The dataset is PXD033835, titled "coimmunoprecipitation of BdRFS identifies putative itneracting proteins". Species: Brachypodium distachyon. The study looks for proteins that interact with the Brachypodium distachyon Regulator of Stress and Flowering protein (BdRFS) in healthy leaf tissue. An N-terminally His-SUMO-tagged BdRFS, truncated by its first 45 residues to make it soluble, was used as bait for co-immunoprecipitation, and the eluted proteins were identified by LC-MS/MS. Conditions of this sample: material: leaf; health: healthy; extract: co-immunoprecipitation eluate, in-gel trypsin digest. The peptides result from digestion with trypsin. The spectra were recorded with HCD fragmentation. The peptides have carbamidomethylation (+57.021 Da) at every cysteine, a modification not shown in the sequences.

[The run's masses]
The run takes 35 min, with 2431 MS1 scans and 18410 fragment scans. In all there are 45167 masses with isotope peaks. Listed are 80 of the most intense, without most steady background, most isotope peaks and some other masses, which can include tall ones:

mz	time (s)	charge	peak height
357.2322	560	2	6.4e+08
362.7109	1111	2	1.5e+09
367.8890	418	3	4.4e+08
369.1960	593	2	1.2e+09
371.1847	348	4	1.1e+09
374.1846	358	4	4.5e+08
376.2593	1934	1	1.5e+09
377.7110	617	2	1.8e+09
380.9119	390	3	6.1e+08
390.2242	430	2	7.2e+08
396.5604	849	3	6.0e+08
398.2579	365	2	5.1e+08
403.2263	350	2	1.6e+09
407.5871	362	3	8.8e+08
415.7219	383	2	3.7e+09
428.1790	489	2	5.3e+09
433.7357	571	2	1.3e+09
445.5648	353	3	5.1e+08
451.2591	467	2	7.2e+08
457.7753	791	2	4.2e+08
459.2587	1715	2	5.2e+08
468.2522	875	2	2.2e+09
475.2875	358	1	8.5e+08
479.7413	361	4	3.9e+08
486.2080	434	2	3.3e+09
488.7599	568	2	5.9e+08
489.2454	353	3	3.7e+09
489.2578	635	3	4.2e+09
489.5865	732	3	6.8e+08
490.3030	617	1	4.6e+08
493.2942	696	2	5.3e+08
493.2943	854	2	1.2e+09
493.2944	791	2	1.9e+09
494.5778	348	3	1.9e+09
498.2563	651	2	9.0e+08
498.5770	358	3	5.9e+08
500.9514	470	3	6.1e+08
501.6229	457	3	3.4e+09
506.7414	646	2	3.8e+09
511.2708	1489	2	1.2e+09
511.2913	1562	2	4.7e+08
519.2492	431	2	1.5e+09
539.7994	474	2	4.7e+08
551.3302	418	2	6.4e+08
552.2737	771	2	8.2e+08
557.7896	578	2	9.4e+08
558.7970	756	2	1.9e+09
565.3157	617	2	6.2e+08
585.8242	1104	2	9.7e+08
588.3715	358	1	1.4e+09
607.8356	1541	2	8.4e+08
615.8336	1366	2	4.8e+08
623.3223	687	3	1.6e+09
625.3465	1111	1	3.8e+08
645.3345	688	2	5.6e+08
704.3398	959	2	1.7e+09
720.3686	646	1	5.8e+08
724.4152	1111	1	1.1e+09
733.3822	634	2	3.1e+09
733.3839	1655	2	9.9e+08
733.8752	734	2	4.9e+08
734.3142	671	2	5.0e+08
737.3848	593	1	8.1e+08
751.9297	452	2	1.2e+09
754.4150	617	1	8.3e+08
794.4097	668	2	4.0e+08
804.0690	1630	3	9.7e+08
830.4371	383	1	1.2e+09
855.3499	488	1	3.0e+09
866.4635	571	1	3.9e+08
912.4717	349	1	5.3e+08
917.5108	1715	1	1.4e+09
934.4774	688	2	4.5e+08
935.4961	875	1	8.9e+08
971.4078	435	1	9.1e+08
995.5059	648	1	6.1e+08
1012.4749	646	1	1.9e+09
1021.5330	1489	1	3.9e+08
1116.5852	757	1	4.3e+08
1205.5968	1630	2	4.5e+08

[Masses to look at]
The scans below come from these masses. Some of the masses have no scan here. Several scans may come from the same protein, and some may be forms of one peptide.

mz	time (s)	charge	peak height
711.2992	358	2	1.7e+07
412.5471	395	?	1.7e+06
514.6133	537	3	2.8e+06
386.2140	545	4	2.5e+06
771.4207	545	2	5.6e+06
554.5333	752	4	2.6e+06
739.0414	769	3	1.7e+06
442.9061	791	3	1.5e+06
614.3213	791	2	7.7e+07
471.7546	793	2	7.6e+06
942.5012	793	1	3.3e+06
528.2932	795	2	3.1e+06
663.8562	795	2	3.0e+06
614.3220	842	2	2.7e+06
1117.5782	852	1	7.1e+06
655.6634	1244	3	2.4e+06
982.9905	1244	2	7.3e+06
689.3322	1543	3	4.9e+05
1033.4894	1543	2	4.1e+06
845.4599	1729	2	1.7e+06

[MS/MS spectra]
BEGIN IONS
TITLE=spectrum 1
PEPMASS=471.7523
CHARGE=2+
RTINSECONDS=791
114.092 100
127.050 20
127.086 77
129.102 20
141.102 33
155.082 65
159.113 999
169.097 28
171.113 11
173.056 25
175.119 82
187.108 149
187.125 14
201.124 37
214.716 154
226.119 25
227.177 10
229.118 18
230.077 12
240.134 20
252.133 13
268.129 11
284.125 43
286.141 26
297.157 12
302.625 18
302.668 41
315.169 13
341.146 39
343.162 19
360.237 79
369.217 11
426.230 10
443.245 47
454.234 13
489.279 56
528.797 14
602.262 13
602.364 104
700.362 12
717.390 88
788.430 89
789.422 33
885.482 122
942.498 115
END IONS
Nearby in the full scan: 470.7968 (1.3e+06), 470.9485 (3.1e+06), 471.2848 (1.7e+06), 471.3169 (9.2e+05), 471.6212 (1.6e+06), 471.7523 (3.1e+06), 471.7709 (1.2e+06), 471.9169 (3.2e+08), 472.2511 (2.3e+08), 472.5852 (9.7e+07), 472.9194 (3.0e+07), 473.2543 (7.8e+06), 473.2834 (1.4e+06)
Identified fragments:
175.119 y1
360.237 y3
489.279 y4
602.364 y5
717.390 y6
788.430 y7
885.482 y8
443.245 y8(2+)
155.082 b2
226.119 b3
341.146 b4
454.234 b5
700.362 y6-NH3
127.086 a2
942.498 precursor
284.125 int PAD
297.157 int EGK-H2O
315.169 int EGK
Peptide call: GPADLEGKR
ID confidence: 99%
Protein: Phosphoglycerate kinase (LOC100831948, I1HI26)

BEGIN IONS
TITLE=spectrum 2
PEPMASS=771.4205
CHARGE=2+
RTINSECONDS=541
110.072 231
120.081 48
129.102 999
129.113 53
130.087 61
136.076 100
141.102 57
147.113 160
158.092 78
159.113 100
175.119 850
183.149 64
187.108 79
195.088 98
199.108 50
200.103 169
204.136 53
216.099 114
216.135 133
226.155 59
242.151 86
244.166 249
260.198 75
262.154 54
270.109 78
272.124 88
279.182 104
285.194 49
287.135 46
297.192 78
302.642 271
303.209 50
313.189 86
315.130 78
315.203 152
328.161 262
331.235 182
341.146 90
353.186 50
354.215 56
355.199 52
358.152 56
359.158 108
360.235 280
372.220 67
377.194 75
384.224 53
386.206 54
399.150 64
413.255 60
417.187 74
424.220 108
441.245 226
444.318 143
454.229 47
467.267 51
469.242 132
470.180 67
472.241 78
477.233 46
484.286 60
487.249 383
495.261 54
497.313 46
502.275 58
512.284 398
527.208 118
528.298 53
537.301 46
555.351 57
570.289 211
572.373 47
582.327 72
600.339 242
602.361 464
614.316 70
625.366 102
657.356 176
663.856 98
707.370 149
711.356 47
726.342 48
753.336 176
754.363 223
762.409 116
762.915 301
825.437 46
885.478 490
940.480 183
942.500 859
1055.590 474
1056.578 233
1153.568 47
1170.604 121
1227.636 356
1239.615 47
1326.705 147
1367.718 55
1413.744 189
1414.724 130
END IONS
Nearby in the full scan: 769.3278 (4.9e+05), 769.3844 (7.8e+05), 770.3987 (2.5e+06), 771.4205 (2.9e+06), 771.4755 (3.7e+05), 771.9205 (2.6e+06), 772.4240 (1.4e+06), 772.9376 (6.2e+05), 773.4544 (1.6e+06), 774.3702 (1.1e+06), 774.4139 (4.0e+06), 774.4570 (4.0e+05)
Against scan 1, this peptide measures about 599.34 Da heavier. Shared peaks include that scan's y1, y3, y5 and y8. Shifted by that mass: scan 1's b3 to 825.437 (b9 here), b4 to 940.480 (b10 here).
Identified fragments:
175.119 y1
303.209 y2
360.235 y3
602.361 y5
885.478 y8
942.500 y9
1055.590 y10
528.298 y10(2+)
1170.604 y11
1227.636 y12
614.316 y12(2+)
1326.705 y13
663.856 y13(2+)
1413.744 y14
707.370 y14(2+)
216.135 b2
315.203 b3
372.220 b4
487.249 b5
600.339 b6
657.356 b7
825.437 b9
940.480 b10
1239.615 b13
1367.718 b14
158.092 y1-NH3
386.206 y7-NH3(2+)
1153.568 y11-NH3
199.108 b2-NH3
297.192 b3-H2O
354.215 b4-H2O
355.199 b4-NH3
469.242 b5-H2O
582.327 b6-H2O
762.409 precursor-H2O(2+)
762.915 precursor-NH3(2+)
159.113 int SV-CO
187.108 int SV
272.124 int VGD
341.146 int GPAD
359.158 int SVGD
129.113 immonium R
Peptide call: KSVGDLGPADLEGKR
ID confidence: 99%
Protein: Phosphoglycerate kinase (LOC100831948, I1HI26)

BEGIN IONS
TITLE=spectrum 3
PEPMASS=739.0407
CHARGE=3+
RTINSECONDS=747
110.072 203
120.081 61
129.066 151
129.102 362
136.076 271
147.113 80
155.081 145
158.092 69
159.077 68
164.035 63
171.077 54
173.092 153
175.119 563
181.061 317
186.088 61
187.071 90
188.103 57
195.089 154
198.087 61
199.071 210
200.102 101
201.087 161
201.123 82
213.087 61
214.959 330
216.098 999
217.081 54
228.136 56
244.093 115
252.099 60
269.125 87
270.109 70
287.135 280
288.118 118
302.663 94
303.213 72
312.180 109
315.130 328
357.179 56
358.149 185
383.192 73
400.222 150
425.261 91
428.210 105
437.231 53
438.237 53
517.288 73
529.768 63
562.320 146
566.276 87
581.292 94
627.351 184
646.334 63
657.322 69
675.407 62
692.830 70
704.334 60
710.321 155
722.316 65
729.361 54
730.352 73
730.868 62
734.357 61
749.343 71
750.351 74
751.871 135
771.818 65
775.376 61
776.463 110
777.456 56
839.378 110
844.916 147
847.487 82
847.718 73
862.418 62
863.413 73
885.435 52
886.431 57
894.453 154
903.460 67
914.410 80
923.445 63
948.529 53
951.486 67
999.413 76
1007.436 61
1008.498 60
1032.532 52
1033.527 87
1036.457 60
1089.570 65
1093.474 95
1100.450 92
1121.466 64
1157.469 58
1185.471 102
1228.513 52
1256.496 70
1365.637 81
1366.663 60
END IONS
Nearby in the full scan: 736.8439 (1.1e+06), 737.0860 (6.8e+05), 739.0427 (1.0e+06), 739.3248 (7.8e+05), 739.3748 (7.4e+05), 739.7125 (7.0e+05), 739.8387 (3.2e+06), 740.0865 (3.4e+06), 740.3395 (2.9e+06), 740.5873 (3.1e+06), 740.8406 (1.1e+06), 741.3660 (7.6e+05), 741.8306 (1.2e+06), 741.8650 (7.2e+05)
Identified fragments:
175.119 y1
312.180 y2
425.261 y3
562.320 y4
675.407 y5
776.463 y6
847.487 y7
948.529 y8
751.871 y12(2+)
844.916 y14(2+)
894.453 y15(2+)
1008.498 y17(2+)
129.066 b2
200.102 b3
315.130 b4
428.210 b5
158.092 y1-NH3
885.435 y15-H2O(2+)
287.135 a4
400.222 a5
244.093 int GAD
357.179 int GADI
110.072 immonium H
Peptide call: AGADIVSVHCEQTATIHLHR
ID confidence: 99%
Protein: ribulose-phosphate 3-epimerase (LOC100826802, I1H9A1)

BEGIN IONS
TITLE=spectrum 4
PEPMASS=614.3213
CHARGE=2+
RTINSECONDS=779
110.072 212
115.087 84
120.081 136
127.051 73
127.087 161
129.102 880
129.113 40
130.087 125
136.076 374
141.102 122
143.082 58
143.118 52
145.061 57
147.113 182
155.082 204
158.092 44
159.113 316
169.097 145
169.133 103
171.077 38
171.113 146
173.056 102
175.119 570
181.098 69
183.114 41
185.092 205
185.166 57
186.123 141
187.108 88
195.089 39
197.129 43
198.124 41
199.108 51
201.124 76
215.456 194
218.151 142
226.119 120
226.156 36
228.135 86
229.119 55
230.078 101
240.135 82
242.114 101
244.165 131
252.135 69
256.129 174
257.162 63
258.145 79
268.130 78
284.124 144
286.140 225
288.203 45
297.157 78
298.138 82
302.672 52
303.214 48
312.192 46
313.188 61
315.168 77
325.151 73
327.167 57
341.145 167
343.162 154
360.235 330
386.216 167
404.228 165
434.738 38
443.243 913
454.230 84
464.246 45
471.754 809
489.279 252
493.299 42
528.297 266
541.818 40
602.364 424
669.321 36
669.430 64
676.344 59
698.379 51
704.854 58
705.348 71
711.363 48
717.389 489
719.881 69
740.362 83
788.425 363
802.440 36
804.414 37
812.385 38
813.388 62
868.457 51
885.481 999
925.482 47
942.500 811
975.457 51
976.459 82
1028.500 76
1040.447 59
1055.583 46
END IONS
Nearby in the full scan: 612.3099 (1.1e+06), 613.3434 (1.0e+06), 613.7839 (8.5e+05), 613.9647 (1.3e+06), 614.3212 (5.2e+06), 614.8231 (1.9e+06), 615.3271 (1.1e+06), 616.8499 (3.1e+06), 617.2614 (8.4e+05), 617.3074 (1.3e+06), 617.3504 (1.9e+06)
Relative to scan 1, this peptide measures about 285.14 Da heavier. The two peak together, so the shorter may have broken off the longer in the ion source. Recurring here: that scan's y1, y3, y4, y5, y6, y7, y8 and y8(2+).
Identified fragments:
175.119 y1
303.214 y2
360.235 y3
489.279 y4
602.364 y5
717.389 y6
788.425 y7
885.481 y8
443.243 y8(2+)
942.500 y9
471.754 y9(2+)
1055.583 y10
528.297 y10(2+)
173.056 b2
286.140 b3
343.162 b4
158.092 y1-NH3
868.457 y8-NH3
925.482 y9-NH3
268.130 b3-H2O
325.151 b4-H2O
145.061 a2
258.145 a3
315.168 a4
127.087 int GP-CO
141.102 int PA-CO
143.118 int LG-CO
155.082 int GP
169.097 int PA
171.113 int LG
186.123 int GK
201.124 int DL-CO
226.119 int GPA
229.119 int DL
284.124 int PAD
341.145 int GPAD
129.113 immonium R
Peptide call: GDLGPADLEGKR
ID confidence: 99%
Protein: Phosphoglycerate kinase (LOC100831948, I1HI26)

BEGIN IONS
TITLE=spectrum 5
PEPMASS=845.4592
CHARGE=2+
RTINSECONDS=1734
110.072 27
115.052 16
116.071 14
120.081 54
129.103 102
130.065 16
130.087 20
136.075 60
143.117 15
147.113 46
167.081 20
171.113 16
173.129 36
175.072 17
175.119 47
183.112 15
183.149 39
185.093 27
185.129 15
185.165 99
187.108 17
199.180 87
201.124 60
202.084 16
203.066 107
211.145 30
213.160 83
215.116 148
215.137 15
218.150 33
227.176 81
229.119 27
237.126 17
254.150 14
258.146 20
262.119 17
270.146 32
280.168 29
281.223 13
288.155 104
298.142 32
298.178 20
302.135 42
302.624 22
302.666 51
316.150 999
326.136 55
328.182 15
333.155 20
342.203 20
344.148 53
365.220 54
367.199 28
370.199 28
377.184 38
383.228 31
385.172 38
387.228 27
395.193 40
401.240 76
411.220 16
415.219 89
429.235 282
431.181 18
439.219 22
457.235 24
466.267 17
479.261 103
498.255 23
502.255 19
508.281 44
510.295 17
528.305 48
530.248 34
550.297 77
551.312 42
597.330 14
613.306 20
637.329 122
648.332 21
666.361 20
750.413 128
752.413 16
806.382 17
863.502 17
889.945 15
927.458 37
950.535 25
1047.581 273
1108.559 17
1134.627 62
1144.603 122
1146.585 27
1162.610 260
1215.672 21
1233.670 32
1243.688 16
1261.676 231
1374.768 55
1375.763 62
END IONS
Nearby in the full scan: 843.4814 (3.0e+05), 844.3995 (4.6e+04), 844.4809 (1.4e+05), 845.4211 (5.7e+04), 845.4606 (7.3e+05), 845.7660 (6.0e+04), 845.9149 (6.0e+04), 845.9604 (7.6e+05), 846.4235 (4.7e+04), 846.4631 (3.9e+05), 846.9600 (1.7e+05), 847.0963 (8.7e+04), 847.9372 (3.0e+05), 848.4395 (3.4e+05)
Identified fragments:
147.113 y1
218.150 y2
365.220 y3
479.261 y4
550.297 y5
637.329 y6
750.413 y7
863.502 y8
950.535 y9
1047.581 y10
1162.610 y11
1261.676 y12
1374.768 y13
203.066 b2
316.150 b3
429.235 b4
528.305 b5
129.103 y1-H2O
130.087 y1-NH3
201.124 y2-NH3
1144.603 y11-H2O
1243.688 y12-H2O
298.142 b3-H2O
411.220 b4-H2O
510.295 b5-H2O
175.072 a2
288.155 a3
401.240 a4
167.081 int PS-H2O
185.093 int PS
185.165 int IV-CO
199.180 int II-CO
213.160 int IV
227.176 int II
229.119 int DI
262.119 int NF
280.168 int PSI-H2O
298.178 int PSI
333.155 int ANF
342.203 int DII
120.081 immonium F
1375.763 y13 13C
Peptide call: SDIIVS[Formyl]PSILSANFAK
ID confidence: 90%
Protein: ribulose-phosphate 3-epimerase (LOC100826802, I1H9A1)

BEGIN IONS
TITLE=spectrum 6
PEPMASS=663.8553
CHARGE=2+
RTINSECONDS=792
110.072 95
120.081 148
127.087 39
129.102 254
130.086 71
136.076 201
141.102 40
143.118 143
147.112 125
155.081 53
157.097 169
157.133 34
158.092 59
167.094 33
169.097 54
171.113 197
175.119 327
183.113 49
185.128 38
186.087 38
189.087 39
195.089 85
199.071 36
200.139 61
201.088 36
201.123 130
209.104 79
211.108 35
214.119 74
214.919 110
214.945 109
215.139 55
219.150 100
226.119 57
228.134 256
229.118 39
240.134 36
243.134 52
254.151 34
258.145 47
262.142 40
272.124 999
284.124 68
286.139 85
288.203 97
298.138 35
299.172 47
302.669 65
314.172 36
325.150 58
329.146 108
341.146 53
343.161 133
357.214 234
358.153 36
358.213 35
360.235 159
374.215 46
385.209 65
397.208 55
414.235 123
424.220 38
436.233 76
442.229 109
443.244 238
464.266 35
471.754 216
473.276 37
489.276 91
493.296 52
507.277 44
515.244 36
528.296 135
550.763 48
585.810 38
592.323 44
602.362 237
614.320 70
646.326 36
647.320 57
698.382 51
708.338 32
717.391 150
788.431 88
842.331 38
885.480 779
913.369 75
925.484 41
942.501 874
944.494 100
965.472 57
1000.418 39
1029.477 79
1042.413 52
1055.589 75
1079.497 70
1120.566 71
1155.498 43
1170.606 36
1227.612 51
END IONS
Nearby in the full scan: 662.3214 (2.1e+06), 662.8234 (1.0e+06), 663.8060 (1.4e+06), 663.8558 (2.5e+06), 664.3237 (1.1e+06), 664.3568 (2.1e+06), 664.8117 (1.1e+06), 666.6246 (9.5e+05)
Compared with scan 4, the neutral mass is about 99.07 Da heavier. Shared peaks include that scan's y6, y7, y8, y8(2+), y9, y9(2+), y10 and y10(2+). Moved by the same mass: that scan's b2 to 272.124 (b3 here), b3 to 385.209 (b4 here), b4 to 442.229 (b5 here).
Identified fragments:
175.119 y1
360.235 y3
489.276 y4
602.362 y5
717.391 y6
788.431 y7
885.480 y8
443.244 y8(2+)
942.501 y9
471.754 y9(2+)
1055.589 y10
528.296 y10(2+)
1170.606 y11
585.810 y11(2+)
614.320 y12(2+)
157.097 b2
272.124 b3
385.209 b4
442.229 b5
158.092 y1-NH3
424.220 b5-H2O
129.102 a2
357.214 a4
414.235 a5
127.087 int GP-CO
141.102 int PA-CO
143.118 int LG-CO
155.081 int GP
169.097 int PA
171.113 int LG
201.123 int DL-CO
215.139 int LE-CO
226.119 int GPA
229.118 int DL
243.134 int LE
284.124 int PAD
286.139 int GDL
341.146 int GPAD
343.161 int GDLG
397.208 int PADL
Peptide call: VGDLGPADLEGKR
ID confidence: 99%
Protein: Phosphoglycerate kinase (LOC100831948, I1HI26)

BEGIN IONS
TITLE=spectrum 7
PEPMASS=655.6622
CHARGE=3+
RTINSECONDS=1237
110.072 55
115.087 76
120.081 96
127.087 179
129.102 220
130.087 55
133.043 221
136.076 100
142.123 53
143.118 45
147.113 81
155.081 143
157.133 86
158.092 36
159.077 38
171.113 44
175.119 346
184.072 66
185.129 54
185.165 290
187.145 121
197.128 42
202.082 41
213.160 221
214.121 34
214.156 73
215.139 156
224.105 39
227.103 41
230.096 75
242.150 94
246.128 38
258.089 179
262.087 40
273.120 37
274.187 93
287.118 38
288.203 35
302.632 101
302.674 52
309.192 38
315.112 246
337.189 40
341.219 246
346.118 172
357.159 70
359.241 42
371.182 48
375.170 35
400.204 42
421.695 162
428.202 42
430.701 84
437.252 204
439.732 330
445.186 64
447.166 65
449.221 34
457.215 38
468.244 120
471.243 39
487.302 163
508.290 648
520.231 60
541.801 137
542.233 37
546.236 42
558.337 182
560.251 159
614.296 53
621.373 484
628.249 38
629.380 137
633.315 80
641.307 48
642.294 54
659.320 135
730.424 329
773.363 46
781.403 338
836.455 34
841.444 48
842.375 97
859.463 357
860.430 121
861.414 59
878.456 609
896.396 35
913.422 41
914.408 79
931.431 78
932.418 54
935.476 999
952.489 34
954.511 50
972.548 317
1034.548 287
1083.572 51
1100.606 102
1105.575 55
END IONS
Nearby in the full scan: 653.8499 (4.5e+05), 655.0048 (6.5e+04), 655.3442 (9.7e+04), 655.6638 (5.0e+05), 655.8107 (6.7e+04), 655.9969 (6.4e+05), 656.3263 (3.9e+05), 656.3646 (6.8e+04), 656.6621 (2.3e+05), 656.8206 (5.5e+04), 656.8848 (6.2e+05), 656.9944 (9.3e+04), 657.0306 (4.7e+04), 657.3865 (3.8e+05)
Identified fragments:
175.119 y1
274.187 y2
437.252 y3
508.290 y4
621.373 y5
781.403 y6
878.456 y7
439.732 y7(2+)
935.476 y8
468.244 y8(2+)
1034.548 y9
1105.575 y10
215.139 b2
375.170 b3
560.251 b5
659.320 b6
773.363 b7
931.431 b9
158.092 y1-NH3
302.674 y5-NH3(2+)
197.128 b2-H2O
357.159 b3-H2O
641.307 b6-H2O
642.294 b6-NH3
913.422 b9-H2O
914.408 b9-NH3
187.145 a2
127.087 int GP-CO
143.118 int AV-CO
155.081 int GP
157.133 int IA-CO
159.077 int SA
171.113 int AV
184.072 int NS-H2O
185.129 int IA
202.082 int NS
214.121 int VN
230.096 int PC-CO
258.089 int PC
262.087 int TC
273.120 int NSA
315.112 int GPC
346.118 int CGQ
445.186 int CGQV
447.166 int TCGQ
133.043 immonium C(cam)
136.076 immonium Y
Peptide call: LTCGQVNSAVGPCIAYVR
ID confidence: 99%
Protein: Non-specific lipid-transfer protein (LOC100828244, I1IV09)

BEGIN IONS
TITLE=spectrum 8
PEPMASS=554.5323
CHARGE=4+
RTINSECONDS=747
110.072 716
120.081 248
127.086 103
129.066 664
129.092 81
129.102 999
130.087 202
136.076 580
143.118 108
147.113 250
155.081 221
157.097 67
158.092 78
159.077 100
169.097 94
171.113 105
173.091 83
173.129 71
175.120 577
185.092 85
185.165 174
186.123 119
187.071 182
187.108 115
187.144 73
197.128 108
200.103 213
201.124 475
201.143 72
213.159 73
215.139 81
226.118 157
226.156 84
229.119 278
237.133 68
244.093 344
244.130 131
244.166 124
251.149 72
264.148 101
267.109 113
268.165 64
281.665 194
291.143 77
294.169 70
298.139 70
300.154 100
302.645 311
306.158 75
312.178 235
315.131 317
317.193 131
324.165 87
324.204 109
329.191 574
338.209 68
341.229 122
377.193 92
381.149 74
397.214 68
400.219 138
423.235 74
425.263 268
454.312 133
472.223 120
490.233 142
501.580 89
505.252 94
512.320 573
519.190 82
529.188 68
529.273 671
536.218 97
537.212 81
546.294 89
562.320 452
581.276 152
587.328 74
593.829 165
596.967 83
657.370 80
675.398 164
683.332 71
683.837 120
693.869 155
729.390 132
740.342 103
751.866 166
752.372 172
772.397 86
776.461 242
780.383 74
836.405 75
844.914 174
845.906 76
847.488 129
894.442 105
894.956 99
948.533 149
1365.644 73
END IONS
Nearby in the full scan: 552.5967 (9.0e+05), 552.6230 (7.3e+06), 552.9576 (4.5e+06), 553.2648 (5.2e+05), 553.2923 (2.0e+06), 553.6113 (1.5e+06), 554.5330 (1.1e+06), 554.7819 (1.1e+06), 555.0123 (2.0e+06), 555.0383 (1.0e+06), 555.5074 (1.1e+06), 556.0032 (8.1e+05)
The same neutral mass as scan 3, at another charge and at about the same time. Shared peaks include scan 3's y4, y5, y6, y7, y8, y12(2+), y14(2+) and y15(2+).
Identified fragments:
175.120 y1
312.178 y2
425.263 y3
562.320 y4
281.665 y4(2+)
675.398 y5
338.209 y5(2+)
776.461 y6
847.488 y7
948.533 y8
1365.644 y11
683.332 y11(2+)
751.866 y12(2+)
501.580 y12(3+)
844.914 y14(2+)
894.442 y15(2+)
129.066 b2
200.103 b3
315.131 b4
158.092 y1-NH3
294.169 y2-H2O
836.405 y14-NH3(2+)
244.093 int GAD
300.154 int ADI
306.158 int SVH-H2O
324.165 int SVH
423.235 int VSVH
519.190 int CEQT
110.072 immonium H
752.372 y12(2+) 13C
Peptide call: AGADIVSVHCEQTATIHLHR
ID confidence: 99%
Protein: ribulose-phosphate 3-epimerase (LOC100826802, I1H9A1)

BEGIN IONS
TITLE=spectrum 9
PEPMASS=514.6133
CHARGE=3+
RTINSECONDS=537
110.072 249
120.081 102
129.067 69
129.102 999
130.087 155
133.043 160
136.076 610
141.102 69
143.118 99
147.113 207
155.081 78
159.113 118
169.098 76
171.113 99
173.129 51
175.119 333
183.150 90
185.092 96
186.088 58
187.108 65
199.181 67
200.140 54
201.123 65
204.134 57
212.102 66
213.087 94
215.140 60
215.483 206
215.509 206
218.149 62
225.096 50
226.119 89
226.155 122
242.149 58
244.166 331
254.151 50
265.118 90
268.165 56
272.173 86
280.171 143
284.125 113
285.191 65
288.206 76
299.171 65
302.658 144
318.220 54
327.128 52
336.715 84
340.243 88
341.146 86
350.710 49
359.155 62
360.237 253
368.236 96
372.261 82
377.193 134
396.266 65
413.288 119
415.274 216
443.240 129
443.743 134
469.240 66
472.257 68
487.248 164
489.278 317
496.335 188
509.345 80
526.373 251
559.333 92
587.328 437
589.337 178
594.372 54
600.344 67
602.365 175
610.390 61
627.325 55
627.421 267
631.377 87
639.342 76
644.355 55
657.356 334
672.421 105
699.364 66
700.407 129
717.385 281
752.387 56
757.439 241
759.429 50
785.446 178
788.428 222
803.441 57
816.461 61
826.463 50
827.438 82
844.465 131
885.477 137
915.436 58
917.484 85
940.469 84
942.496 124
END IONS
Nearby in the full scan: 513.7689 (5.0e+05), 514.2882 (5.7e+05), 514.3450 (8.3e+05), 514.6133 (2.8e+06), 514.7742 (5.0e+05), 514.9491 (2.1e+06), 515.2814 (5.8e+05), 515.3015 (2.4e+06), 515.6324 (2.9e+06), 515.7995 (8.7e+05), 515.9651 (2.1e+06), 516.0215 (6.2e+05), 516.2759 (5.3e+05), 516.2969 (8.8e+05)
The same neutral mass as scan 2, at another charge and at about the same time. Shared peaks include scan 2's b6, b7, b10, y1, y3, y5, y8 and y9.
Identified fragments:
175.119 y1
360.237 y3
489.278 y4
602.365 y5
717.385 y6
788.428 y7
885.477 y8
443.240 y8(2+)
942.496 y9
487.248 b5
600.344 b6
657.356 b7
940.469 b10
472.257 y4-NH3
469.240 b5-H2O
639.342 b7-H2O
226.119 int GPA
268.165 int LGP
284.125 int PAD
341.146 int GPAD
359.155 int SVGD
443.743 y8(2+) 13C
Peptide call: KSVGDLGPADLEGKR
ID confidence: 99%
Protein: Phosphoglycerate kinase (LOC100831948, I1HI26)

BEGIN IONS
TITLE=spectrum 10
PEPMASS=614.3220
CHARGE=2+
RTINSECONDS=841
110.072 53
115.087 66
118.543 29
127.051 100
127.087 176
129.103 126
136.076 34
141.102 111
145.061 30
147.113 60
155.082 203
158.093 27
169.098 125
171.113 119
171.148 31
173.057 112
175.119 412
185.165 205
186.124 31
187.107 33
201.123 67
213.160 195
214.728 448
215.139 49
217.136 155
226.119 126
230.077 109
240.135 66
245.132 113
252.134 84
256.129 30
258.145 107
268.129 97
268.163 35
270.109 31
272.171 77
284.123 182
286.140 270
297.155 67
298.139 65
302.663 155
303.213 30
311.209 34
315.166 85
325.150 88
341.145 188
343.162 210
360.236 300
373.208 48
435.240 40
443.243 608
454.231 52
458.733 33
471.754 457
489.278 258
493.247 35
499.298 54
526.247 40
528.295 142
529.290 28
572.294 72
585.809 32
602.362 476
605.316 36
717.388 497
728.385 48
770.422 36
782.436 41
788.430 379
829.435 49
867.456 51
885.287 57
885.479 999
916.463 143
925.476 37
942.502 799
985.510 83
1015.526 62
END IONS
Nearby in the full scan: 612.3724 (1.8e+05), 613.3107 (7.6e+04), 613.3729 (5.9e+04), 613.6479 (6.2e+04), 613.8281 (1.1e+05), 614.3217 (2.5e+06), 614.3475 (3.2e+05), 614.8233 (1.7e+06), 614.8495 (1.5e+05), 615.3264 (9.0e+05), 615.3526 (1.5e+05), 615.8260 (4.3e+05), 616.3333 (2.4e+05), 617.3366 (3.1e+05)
The same precursor as scan 4. The peaks in common include that scan's y5, y6, y7, y8, y8(2+), y9, y9(2+) and y10(2+).
Identified fragments:
175.119 y1
303.213 y2
360.236 y3
489.278 y4
602.362 y5
717.388 y6
788.430 y7
885.479 y8
443.243 y8(2+)
942.502 y9
471.754 y9(2+)
528.295 y10(2+)
585.809 y11(2+)
173.057 b2
286.140 b3
343.162 b4
158.093 y1-NH3
770.422 y7-H2O
925.476 y9-NH3
268.129 b3-H2O
325.150 b4-H2O
145.061 a2
258.145 a3
315.166 a4
605.316 precursor-H2O(2+)
127.087 int GP-CO
141.102 int PA-CO
155.082 int GP
169.098 int PA
171.113 int LG
186.124 int GK
226.119 int GPA
284.123 int PAD
341.145 int GPAD
526.247 int PADLE
Peptide call: GDLGPADLEGKR
ID confidence: 99%
Protein: Phosphoglycerate kinase (LOC100831948, I1HI26)

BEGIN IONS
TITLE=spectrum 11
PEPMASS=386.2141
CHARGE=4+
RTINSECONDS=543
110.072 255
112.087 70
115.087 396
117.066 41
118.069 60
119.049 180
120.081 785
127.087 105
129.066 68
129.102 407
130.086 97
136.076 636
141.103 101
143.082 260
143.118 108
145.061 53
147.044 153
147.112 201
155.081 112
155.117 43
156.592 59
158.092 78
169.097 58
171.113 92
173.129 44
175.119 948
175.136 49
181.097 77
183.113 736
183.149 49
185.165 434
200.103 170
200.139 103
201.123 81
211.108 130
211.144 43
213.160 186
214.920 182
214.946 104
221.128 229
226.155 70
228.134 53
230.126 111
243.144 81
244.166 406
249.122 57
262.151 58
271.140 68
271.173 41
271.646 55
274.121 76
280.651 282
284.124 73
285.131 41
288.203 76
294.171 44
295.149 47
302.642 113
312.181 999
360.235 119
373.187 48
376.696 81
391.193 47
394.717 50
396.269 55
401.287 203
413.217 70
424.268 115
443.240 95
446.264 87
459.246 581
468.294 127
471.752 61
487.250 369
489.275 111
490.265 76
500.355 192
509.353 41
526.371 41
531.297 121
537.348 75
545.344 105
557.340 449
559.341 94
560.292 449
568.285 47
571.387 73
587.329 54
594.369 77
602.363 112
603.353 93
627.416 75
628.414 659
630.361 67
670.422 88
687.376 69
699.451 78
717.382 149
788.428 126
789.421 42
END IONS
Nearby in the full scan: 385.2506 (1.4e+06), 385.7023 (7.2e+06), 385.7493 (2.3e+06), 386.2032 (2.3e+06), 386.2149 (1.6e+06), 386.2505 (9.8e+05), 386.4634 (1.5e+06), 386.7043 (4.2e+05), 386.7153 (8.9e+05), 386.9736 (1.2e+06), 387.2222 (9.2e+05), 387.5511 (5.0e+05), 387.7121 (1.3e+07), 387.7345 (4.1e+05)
Same neutral mass as scan 2, in a different charge state and at about the same time. Recurring here: that scan's b5, y1, y3 and y5.
Identified fragments:
175.119 y1
360.235 y3
489.275 y4
602.363 y5
717.382 y6
788.428 y7
394.717 y7(2+)
443.240 y8(2+)
471.752 y9(2+)
487.250 b5
158.092 y1-NH3
112.087 immonium R-NH3
Peptide call: KSVGDLGPADLEGKR
ID confidence: 90%
Protein: Phosphoglycerate kinase (LOC100831948, I1HI26)

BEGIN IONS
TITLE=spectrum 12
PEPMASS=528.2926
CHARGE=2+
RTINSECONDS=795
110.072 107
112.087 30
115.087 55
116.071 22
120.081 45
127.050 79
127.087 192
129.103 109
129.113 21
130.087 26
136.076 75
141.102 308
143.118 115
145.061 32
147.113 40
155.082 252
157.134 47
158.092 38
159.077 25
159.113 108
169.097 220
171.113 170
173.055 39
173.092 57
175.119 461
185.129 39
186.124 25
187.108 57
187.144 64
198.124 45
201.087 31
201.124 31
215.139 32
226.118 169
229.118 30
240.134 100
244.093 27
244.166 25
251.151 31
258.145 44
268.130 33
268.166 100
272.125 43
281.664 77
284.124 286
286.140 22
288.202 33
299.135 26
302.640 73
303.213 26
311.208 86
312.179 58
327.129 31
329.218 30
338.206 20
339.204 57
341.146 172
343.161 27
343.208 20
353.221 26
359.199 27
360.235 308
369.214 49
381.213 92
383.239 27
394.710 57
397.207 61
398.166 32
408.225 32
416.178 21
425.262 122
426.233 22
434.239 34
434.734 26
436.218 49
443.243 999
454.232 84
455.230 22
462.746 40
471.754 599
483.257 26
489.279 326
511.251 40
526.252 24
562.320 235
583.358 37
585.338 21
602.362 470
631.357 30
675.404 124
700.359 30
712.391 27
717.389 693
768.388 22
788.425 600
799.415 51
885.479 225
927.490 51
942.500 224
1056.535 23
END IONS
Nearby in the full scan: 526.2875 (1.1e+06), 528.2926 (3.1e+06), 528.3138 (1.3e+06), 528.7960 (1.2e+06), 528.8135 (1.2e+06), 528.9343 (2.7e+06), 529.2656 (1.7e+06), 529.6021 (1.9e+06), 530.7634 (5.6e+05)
Compared with scan 1, this peptide measures about 113.08 Da heavier. Shared peaks include that scan's y1, y3, y4, y5, y6, y7, y8 and y8(2+). Moved by the same mass: that scan's b2 to 268.166 (b3 here), b3 to 339.204 (b4 here), b4 to 454.232 (b5 here).
Identified fragments:
175.119 y1
303.213 y2
360.235 y3
489.279 y4
602.362 y5
717.389 y6
359.199 y6(2+)
788.425 y7
885.479 y8
443.243 y8(2+)
942.500 y9
471.754 y9(2+)
171.113 b2
268.166 b3
339.204 b4
454.232 b5
158.092 y1-NH3
343.208 y3-NH3
585.338 y5-NH3
700.359 y6-NH3
434.239 y8-H2O(2+)
434.734 y8-NH3(2+)
462.746 y9-H2O(2+)
436.218 b5-H2O
143.118 a2
311.208 a4
426.233 a5
127.087 int GP-CO
141.102 int PA-CO
155.082 int GP
169.097 int PA
186.124 int GK
201.124 int DL-CO
226.118 int GPA
229.118 int DL
284.124 int PAD
341.146 int GPAD
397.207 int PADL
526.252 int PADLE
112.087 immonium R-NH3
129.113 immonium R
Peptide call: LGPADLEGKR
ID confidence: 90%
Protein: Phosphoglycerate kinase (LOC100831948, I1HI26)

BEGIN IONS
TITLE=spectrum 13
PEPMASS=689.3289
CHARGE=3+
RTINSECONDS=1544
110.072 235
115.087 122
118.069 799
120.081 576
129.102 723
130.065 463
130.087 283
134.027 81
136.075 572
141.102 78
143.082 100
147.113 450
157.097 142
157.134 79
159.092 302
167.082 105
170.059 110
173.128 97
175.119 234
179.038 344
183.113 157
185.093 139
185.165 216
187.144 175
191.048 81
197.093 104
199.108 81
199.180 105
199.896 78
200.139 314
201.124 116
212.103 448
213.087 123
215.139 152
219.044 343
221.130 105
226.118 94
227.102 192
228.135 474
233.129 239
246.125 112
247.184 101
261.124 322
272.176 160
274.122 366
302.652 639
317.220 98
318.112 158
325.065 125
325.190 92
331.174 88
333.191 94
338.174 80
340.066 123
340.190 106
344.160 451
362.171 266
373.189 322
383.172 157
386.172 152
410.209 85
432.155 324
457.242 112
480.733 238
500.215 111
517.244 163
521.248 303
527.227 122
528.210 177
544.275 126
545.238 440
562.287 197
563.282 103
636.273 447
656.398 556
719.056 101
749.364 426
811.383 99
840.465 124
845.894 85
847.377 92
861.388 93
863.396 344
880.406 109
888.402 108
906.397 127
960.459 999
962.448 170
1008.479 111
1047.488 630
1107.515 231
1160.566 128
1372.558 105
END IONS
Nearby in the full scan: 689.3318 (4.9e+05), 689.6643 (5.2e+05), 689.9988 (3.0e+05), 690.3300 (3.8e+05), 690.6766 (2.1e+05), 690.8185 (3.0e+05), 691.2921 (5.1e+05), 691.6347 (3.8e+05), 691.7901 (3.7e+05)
Identified fragments: none made
Peptide call: unknown

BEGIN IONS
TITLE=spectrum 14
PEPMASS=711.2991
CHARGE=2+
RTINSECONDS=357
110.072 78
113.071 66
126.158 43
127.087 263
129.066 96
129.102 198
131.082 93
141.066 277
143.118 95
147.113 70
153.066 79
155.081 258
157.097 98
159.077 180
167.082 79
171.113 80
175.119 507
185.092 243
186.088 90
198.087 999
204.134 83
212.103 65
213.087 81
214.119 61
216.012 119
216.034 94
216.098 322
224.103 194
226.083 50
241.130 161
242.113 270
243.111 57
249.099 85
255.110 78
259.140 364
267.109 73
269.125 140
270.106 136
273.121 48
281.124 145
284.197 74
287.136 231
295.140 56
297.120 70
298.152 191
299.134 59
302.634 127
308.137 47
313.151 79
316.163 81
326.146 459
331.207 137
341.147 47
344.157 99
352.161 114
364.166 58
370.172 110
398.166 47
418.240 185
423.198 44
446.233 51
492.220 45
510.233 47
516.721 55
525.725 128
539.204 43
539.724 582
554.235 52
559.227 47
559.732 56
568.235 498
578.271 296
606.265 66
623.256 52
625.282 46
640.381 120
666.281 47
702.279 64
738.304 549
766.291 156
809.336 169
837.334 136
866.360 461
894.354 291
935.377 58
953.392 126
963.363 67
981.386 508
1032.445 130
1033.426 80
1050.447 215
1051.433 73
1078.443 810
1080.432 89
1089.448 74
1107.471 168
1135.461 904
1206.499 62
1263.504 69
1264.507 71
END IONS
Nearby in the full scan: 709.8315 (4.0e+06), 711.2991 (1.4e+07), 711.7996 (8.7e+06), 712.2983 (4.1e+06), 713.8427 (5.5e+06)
Identified fragments:
175.119 y1
331.207 y3
418.240 y4
578.271 y5
738.304 y6
809.336 y7
866.360 y8
981.386 y9
1078.443 y10
539.724 y10(2+)
1135.461 y11
568.235 y11(2+)
1206.499 y12
159.077 b2
216.098 b3
287.136 b4
344.157 b5
559.227 y11-H2O(2+)
623.256 y13-H2O(2+)
141.066 b2-H2O
198.087 b3-H2O
269.125 b4-H2O
326.146 b5-H2O
423.198 b6-H2O
666.281 b9-H2O
131.082 a2
259.140 a4
316.163 a5
127.087 int GP-CO
129.066 int GA
129.102 int GV-CO
155.081 int GP
157.097 int GV
185.092 int PS[Formyl]-CO
186.088 int GAG
213.087 int PS[Formyl]
270.106 int GPS[Formyl]
341.147 int AGPS[Formyl]
559.732 y11-H2O(2+) 13C
Peptide call: GTGAGPS[Formyl]GACCSGVR
ID confidence: 80%
Protein: Non-specific lipid-transfer protein (LOC100828244, I1IV09), if the peptide is right

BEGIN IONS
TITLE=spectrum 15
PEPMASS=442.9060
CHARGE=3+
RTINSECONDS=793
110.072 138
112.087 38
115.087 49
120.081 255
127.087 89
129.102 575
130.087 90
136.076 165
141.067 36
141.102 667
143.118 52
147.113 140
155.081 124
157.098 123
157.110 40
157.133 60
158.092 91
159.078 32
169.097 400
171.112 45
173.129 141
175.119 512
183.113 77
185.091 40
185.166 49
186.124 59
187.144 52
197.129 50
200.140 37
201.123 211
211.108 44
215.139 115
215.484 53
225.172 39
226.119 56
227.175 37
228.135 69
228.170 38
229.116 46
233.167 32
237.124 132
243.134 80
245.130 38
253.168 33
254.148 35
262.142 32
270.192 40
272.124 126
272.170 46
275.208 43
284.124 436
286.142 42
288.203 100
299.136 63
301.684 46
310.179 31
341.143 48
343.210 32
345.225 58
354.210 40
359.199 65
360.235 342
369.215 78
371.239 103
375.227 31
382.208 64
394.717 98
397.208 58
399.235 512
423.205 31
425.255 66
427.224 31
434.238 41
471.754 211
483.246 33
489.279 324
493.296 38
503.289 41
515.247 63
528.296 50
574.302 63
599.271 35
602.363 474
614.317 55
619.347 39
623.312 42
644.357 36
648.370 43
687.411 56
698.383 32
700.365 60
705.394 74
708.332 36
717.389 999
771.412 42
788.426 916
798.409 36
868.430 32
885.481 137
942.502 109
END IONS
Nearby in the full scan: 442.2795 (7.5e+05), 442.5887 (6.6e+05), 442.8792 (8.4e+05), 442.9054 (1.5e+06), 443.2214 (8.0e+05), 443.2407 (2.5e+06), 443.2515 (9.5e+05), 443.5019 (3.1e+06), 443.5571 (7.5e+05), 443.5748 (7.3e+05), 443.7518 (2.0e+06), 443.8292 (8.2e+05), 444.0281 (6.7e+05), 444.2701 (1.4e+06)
Same neutral mass as scan 6, at another charge and at about the same time. Shared peaks include scan 6's y5, y6, y7, y8, y9, y9(2+), y10(2+) and y12(2+).
Identified fragments:
175.119 y1
360.235 y3
489.279 y4
602.363 y5
301.684 y5(2+)
717.389 y6
359.199 y6(2+)
788.426 y7
394.717 y7(2+)
885.481 y8
942.502 y9
471.754 y9(2+)
528.296 y10(2+)
614.317 y12(2+)
157.098 b2
272.124 b3
157.110 y1-H2O
158.092 y1-NH3
343.210 y3-NH3
700.365 y6-NH3
434.238 y8-H2O(2+)
129.102 a2
127.087 int GP-CO
141.102 int PA-CO
143.118 int LG-CO
155.081 int GP
169.097 int PA
171.112 int LG
186.124 int GK
201.123 int DL-CO
215.139 int LE-CO
226.119 int GPA
229.116 int DL
243.134 int LE
284.124 int PAD
286.142 int GDL
341.143 int GPAD
397.208 int PADL
112.087 immonium R-NH3
Peptide call: VGDLGPADLEGKR
ID confidence: 99%
Protein: Phosphoglycerate kinase (LOC100831948, I1HI26)

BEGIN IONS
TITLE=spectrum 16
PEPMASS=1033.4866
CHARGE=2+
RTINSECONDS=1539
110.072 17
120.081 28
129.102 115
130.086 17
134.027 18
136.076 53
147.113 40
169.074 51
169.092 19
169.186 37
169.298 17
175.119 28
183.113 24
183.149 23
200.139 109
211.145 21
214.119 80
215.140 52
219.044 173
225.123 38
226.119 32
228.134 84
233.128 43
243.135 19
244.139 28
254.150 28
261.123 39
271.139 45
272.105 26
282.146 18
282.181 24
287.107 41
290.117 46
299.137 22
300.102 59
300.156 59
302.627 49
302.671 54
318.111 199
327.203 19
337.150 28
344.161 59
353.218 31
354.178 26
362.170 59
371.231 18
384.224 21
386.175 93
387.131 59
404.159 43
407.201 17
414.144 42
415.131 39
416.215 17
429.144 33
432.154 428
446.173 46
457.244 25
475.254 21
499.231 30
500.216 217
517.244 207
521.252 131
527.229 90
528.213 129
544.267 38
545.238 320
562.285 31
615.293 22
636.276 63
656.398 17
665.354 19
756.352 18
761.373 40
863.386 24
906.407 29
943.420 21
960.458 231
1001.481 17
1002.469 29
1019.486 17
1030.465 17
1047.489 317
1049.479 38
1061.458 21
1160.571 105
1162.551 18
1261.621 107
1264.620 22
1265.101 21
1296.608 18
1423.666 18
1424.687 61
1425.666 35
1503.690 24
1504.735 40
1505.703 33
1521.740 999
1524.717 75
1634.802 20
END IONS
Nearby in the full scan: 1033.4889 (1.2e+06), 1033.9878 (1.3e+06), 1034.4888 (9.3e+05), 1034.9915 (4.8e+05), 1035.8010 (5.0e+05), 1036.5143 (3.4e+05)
Identified fragments: none made
Peptide call: none found

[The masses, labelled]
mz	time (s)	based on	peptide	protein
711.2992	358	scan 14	GTGAGPS[Formyl]GACCSGVR (uncertain)	Non-specific lipid-transfer protein (I1IV09), if the peptide is right
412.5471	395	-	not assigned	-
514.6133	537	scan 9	KSVGDLGPADLEGKR	Phosphoglycerate kinase (I1HI26)
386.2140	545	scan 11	KSVGDLGPADLEGKR	Phosphoglycerate kinase (I1HI26)
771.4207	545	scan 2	KSVGDLGPADLEGKR	Phosphoglycerate kinase (I1HI26)
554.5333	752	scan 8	AGADIVSVHCEQTATIHLHR	ribulose-phosphate 3-epimerase (I1H9A1)
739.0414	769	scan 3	AGADIVSVHCEQTATIHLHR	ribulose-phosphate 3-epimerase (I1H9A1)
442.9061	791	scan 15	VGDLGPADLEGKR	Phosphoglycerate kinase (I1HI26)
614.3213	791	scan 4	GDLGPADLEGKR	Phosphoglycerate kinase (I1HI26)
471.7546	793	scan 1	GPADLEGKR	Phosphoglycerate kinase (I1HI26)
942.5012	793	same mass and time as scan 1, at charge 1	GPADLEGKR	Phosphoglycerate kinase (I1HI26)
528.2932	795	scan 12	LGPADLEGKR	Phosphoglycerate kinase (I1HI26)
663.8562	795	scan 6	VGDLGPADLEGKR	Phosphoglycerate kinase (I1HI26)
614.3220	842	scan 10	GDLGPADLEGKR	Phosphoglycerate kinase (I1HI26)
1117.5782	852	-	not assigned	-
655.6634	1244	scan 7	LTCGQVNSAVGPCIAYVR	Non-specific lipid-transfer protein (I1IV09)
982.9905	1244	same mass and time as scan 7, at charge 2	LTCGQVNSAVGPCIAYVR	Non-specific lipid-transfer protein (I1IV09)
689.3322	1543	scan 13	not assigned	-
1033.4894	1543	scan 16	not assigned	-
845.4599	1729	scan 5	SDIIVS[Formyl]PSILSANFAK	ribulose-phosphate 3-epimerase (I1H9A1)

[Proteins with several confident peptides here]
- Scans 1, 2, 4, 6, 9, 10, 11, 12 and 15: 5 peptides of Phosphoglycerate kinase (LOC100831948, I1HI26). These scans cover residues 78-92 of its 482 residues.
- Scans 3, 5 and 8: 2 peptides of ribulose-phosphate 3-epimerase (LOC100826802, I1H9A1). These scans cover residues 49-64 and 130-149 of its 274 residues.